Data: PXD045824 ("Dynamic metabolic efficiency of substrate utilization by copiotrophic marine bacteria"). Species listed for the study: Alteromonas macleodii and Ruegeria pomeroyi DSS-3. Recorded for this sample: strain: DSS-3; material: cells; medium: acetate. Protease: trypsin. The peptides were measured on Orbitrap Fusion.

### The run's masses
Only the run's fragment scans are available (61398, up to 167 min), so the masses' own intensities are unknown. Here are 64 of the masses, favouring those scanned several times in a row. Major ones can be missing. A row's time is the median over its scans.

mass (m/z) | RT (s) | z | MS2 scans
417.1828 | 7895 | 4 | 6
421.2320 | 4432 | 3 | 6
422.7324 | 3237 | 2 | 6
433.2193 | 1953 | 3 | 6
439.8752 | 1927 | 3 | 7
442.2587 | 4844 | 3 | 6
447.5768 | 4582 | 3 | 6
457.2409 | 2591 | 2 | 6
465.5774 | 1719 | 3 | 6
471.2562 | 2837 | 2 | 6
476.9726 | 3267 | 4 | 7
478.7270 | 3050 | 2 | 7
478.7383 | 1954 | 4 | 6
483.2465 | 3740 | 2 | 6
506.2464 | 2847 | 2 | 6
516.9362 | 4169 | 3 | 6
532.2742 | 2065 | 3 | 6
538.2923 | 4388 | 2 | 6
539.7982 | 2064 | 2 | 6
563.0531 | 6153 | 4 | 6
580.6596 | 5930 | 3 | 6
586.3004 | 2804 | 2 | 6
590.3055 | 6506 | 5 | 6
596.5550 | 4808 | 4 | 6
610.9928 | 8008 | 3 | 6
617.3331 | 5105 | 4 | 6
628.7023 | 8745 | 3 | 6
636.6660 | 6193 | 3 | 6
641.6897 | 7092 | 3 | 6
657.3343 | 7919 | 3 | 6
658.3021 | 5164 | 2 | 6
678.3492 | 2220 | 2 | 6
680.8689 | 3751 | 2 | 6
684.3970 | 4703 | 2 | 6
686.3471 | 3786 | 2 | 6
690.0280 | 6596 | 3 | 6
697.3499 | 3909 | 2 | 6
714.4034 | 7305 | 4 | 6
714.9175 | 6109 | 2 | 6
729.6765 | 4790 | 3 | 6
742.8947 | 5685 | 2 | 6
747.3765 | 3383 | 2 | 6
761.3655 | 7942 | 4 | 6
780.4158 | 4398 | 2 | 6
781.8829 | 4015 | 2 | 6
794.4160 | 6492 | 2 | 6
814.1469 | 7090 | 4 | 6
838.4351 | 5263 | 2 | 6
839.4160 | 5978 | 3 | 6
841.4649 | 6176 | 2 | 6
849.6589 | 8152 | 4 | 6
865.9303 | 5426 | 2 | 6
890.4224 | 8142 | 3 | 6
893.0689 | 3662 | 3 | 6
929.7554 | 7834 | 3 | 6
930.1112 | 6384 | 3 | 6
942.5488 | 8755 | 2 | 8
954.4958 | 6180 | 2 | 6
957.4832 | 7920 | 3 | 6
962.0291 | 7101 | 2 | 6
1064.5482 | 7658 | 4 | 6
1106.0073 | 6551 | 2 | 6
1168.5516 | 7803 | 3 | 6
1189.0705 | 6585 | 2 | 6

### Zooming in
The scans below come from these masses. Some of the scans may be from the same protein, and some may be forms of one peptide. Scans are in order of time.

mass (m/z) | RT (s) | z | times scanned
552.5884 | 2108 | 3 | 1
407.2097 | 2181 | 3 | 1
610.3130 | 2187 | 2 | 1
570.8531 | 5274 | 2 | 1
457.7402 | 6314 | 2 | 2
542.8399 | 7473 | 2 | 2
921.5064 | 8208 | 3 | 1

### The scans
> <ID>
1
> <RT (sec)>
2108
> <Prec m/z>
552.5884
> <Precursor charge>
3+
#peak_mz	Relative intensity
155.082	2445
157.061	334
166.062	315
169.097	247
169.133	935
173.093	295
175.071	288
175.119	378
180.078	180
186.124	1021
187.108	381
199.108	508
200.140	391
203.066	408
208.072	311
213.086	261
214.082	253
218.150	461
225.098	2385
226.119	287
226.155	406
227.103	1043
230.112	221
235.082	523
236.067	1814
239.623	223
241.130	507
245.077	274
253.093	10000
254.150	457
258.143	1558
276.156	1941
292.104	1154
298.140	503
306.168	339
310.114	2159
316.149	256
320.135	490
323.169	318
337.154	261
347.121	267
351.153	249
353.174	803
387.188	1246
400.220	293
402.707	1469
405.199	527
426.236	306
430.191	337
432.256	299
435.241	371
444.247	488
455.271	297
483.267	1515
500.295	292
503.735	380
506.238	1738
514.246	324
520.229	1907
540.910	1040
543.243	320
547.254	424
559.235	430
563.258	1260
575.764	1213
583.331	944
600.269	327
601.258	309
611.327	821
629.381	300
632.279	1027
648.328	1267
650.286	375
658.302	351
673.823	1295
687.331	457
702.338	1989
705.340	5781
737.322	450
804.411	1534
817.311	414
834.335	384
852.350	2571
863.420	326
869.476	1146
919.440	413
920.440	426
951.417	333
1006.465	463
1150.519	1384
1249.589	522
Rank 1: DHGPVGSSDVGKDEEK
Estimated probability: 99%
Peak labels:
253.093 b2
705.340 y6
852.350 b9
155.082 internal GP
225.098 a2
310.114 b3
702.338 y14^2+
276.156 y2
520.229 y4
506.238 b5
258.143 y2-H2O
804.411 y7
402.707 y7^2+
1150.519 y11
673.823 y13^2+
648.328 y5
563.258 b6
387.188 y3-H2O
575.764 y11^2+
292.104 b3-H2O
632.279 b7-H2O
186.124 internal GK
353.174 y6^2+
405.199 y3
235.082 b2-H2O
1249.589 y12
1006.465 y9
254.150 internal GPV
687.331 y6-H2O
737.322 b8
920.440 y8 M+1
547.254 y10^2+
919.440 y8
203.066 internal SD
834.335 b9-H2O
503.735 y9^2+
650.286 b7
430.191 internal GKDE
157.061 internal SS-H2O
951.417 b10
514.246 y15^3+
543.243 internal PVGSSD
400.220 internal DVGK
175.071 internal SS
245.077 internal DE
347.121 internal GSSD
316.149 y5-NH3^2+

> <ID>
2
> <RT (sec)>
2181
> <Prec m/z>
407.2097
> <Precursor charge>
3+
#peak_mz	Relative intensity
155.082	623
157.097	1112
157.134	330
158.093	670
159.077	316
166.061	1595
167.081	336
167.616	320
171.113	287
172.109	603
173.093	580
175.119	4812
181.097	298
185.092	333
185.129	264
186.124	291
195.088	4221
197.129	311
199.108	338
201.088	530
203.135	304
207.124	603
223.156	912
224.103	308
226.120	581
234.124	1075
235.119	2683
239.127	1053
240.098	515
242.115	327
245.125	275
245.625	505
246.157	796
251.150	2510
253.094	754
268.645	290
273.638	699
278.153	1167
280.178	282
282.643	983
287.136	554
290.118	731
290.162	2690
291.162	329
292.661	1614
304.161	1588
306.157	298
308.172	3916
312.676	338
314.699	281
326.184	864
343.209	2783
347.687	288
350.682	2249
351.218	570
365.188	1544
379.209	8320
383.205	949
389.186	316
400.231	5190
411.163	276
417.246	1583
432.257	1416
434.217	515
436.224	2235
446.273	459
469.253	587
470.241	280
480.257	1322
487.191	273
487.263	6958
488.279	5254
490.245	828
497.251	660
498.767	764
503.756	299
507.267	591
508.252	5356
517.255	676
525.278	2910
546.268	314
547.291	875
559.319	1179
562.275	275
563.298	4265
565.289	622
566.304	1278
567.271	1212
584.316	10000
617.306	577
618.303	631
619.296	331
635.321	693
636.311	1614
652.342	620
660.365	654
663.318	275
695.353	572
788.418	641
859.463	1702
Rank 1: HGLAEQPSGPAR
Estimated probability: 99%
Peak labels:
584.316 y6
379.209 b4
487.263 y5
508.252 b5
400.231 y4
175.119 y1
195.088 b2
308.172 b3
343.209 y3
290.162 b3-H2O
292.661 y6^2+
636.311 b6
480.257 a5
566.304 y6-H2O
157.097 internal PS-CO
383.205 y4-NH3
326.184 y3-NH3
490.245 b5-H2O
246.157 y2
158.093 y1-NH3
618.303 b6-H2O
155.082 internal GP
172.109 y3^2+
469.253 y5-H2O
226.120 internal QP
173.093 internal AE-CO
695.353 y7-NH3
201.088 internal AE
245.625 b5-H2O^2+
167.081 internal PS-H2O
185.092 internal PS
157.134 internal LA-CO
242.115 internal PSG
224.103 internal PSG-H2O
347.687 y7-H2O^2+
171.113 internal GL
280.178 a3
470.241 y5-NH3
185.129 internal LA

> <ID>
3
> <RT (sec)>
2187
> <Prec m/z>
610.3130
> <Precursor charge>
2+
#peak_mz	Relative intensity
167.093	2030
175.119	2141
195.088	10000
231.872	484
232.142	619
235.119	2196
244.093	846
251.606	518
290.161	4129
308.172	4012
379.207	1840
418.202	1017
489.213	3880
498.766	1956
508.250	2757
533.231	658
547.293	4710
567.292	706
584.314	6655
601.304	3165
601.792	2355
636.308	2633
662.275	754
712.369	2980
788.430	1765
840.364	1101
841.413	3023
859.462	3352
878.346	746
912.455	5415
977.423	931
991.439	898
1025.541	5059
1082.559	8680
Same neutral mass as scan 2, in a different charge state and at about the same time. Recurring here: scan 2's b2, b3, b4, b5, b6, y1 and y6.
Rank 1: HGLAEQPSGPAR
Estimated probability: 99%
Peak labels:
195.088 b2
1082.559 y11
584.314 y6
912.455 y9
1025.541 y10
290.161 b3-H2O
308.172 b3
601.304 prec-H2O^2+
841.413 y8
712.369 y7
508.250 b5
636.308 b6
601.792 prec-NH3^2+
175.119 y1
167.093 a2
379.207 b4
567.292 y6-NH3

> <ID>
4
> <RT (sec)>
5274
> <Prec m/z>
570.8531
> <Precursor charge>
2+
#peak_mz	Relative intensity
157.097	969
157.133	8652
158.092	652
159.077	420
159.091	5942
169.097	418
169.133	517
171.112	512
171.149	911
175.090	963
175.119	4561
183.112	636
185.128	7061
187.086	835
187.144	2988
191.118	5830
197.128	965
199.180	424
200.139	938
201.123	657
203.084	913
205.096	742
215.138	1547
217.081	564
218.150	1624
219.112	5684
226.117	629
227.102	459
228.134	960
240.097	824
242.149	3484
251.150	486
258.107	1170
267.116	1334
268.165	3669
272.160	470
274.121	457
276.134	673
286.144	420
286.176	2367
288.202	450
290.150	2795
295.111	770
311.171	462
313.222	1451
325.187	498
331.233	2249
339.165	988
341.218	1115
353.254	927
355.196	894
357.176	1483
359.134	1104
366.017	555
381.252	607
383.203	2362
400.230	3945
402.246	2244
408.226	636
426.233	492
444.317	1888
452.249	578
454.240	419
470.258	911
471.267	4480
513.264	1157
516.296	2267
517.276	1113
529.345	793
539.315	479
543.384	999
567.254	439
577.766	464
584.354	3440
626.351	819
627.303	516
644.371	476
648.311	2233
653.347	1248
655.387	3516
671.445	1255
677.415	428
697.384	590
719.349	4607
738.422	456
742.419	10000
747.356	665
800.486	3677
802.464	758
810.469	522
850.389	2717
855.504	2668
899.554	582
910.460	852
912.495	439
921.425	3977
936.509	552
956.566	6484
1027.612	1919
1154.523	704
Rank 1: LAGVEQVILAK
Estimated probability: 99%
Peak labels:
157.133 a2
185.128 b2
800.486 y7
242.149 b3
331.233 y3
1027.612 y10
444.317 y4
218.150 y2
357.176 internal VEQ
313.222 y3-H2O
671.445 y6
341.218 b4
543.384 y5
339.165 internal VEQ-H2O
228.134 internal AGV
200.139 y2-H2O
470.258 b5
201.123 y2-NH3
697.384 b7
899.554 y8
452.249 b5-H2O
810.469 b8
Probable co-eluting peptide: AFAMAMDNLR [z=2] - y1 175.119, b2 219.112, y2 288.202, b3 290.150, y3 402.246, y4 517.276, y5 648.311, y6 719.349, y7 850.389, y8 921.425

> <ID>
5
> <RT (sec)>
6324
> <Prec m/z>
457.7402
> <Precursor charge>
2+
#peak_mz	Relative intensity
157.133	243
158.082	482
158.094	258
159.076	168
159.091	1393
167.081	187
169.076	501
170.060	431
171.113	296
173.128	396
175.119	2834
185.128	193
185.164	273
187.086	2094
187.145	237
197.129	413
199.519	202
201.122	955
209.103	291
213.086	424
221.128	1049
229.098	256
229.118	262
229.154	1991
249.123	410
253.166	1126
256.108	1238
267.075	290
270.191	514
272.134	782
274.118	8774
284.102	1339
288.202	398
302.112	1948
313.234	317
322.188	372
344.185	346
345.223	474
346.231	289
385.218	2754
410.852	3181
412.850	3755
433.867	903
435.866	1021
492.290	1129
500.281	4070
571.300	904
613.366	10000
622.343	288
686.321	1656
Rank 1: DWLRDPL
Estimated probability: 98%
Peak labels:
613.366 y5
274.118 a2
500.281 y4
385.218 internal LRD
229.154 y2
302.112 b2
686.321 b5
159.091 imm W
284.102 b2-H2O
571.300 b4
272.134 internal RD
270.191 internal LR
213.086 internal DP

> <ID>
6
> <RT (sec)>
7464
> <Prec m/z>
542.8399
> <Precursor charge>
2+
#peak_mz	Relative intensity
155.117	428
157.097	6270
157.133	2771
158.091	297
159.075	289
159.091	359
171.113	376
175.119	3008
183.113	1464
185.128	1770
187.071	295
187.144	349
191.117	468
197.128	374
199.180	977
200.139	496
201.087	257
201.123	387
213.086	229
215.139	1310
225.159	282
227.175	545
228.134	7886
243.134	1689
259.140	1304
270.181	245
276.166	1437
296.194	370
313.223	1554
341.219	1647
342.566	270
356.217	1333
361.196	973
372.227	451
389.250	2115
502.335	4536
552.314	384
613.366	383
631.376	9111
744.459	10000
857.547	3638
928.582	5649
Rank 1: GVALLELITR
Estimated probability: 99%
Peak labels:
744.459 y6
631.376 y5
228.134 b3
157.097 b2
928.582 y8
502.335 y4
857.547 y7
175.119 y1
157.133 internal AL-CO
389.250 y3
185.128 internal AL
243.134 internal LE
341.219 b4
313.223 a4
276.166 y2
356.217 internal LLE
215.139 internal IT
259.140 y2-NH3
199.180 internal LL-CO
227.175 internal LL
200.139 a3
372.227 y3-NH3
613.366 y5-H2O
171.113 internal VA
197.128 internal IT-H2O
187.144 internal IT-CO
158.091 y1-NH3

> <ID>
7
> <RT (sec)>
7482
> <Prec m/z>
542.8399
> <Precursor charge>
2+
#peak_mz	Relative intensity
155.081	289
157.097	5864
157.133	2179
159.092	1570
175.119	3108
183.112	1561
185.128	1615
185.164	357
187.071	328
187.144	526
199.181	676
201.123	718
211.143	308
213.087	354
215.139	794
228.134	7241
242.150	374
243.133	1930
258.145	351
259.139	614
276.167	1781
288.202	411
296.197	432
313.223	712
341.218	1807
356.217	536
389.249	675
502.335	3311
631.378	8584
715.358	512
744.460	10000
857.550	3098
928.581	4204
The same precursor as scan 6 and at about the same time. The peaks in common include that scan's y1, y2, y3, y4, y5, y6, y7 and y8.
Rank 1: GVALLELITR
Estimated probability: 99%
Peak labels:
744.460 y6
631.378 y5
228.134 b3
157.097 b2
928.581 y8
502.335 y4
175.119 y1
857.550 y7
157.133 internal AL-CO
243.133 internal LE
341.218 b4
276.167 y2
185.128 internal AL
215.139 internal IT
313.223 a4
389.249 y3
259.139 y2-NH3
356.217 internal LLE
187.144 internal IT-CO

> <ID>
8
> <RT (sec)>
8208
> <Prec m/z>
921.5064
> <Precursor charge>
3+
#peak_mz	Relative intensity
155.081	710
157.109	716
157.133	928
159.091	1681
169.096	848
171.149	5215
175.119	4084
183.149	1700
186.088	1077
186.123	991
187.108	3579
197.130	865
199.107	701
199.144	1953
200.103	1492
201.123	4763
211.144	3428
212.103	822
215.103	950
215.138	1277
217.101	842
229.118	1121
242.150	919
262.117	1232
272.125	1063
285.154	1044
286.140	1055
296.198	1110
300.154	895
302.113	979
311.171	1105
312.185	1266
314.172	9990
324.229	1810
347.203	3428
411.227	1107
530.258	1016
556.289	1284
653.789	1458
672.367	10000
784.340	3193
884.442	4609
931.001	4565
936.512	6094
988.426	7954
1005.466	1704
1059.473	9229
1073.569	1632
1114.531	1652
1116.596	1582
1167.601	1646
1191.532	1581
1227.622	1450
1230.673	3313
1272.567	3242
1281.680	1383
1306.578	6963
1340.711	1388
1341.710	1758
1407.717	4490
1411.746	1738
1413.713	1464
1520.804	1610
Rank 1: VVDITSTALPTLHALLETPDPLDTAR as its M+3 isotope
Estimated probability: 90%
Peak labels:
672.367 y6
314.172 b3
171.149 a2
884.442 y8
175.119 y1
347.203 y3
199.144 b2
1341.710 y12 M+1
1411.746 y13
1114.531 y10
1116.596 y21^2+
1227.622 y11
1340.711 y12
157.109 y1-H2O

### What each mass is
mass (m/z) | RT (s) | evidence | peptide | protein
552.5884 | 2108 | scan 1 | DHGPVGSSDVGKDEEK | Winged helix-turn-helix domain-containing protein (Q5LM79)
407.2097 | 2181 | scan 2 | HGLAEQPSGPAR | Winged helix-turn-helix domain-containing protein (Q5LM79)
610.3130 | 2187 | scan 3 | HGLAEQPSGPAR | Winged helix-turn-helix domain-containing protein (Q5LM79)
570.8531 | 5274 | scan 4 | LAGVEQVILAK | Winged helix-turn-helix domain-containing protein (Q5LM79)
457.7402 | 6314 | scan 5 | DWLRDPL | Winged helix-turn-helix domain-containing protein (Q5LM79)
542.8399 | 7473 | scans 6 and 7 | GVALLELITR | Winged helix-turn-helix domain-containing protein (Q5LM79)
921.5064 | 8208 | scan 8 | VVDITSTALPTLHALLETPDPLDTAR as its M+3 isotope | Fumarylacetoacetase-like C-terminal domain-containing protein (Q5LQR9)

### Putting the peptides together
- Scans 1, 2, 3, 4, 5, 6 and 7: 5 peptides of Winged helix-turn-helix domain-containing protein (SPO3685, Q5LM79). These scans cover residues 19-40, 137-152 and 387-404 of its 404 residues.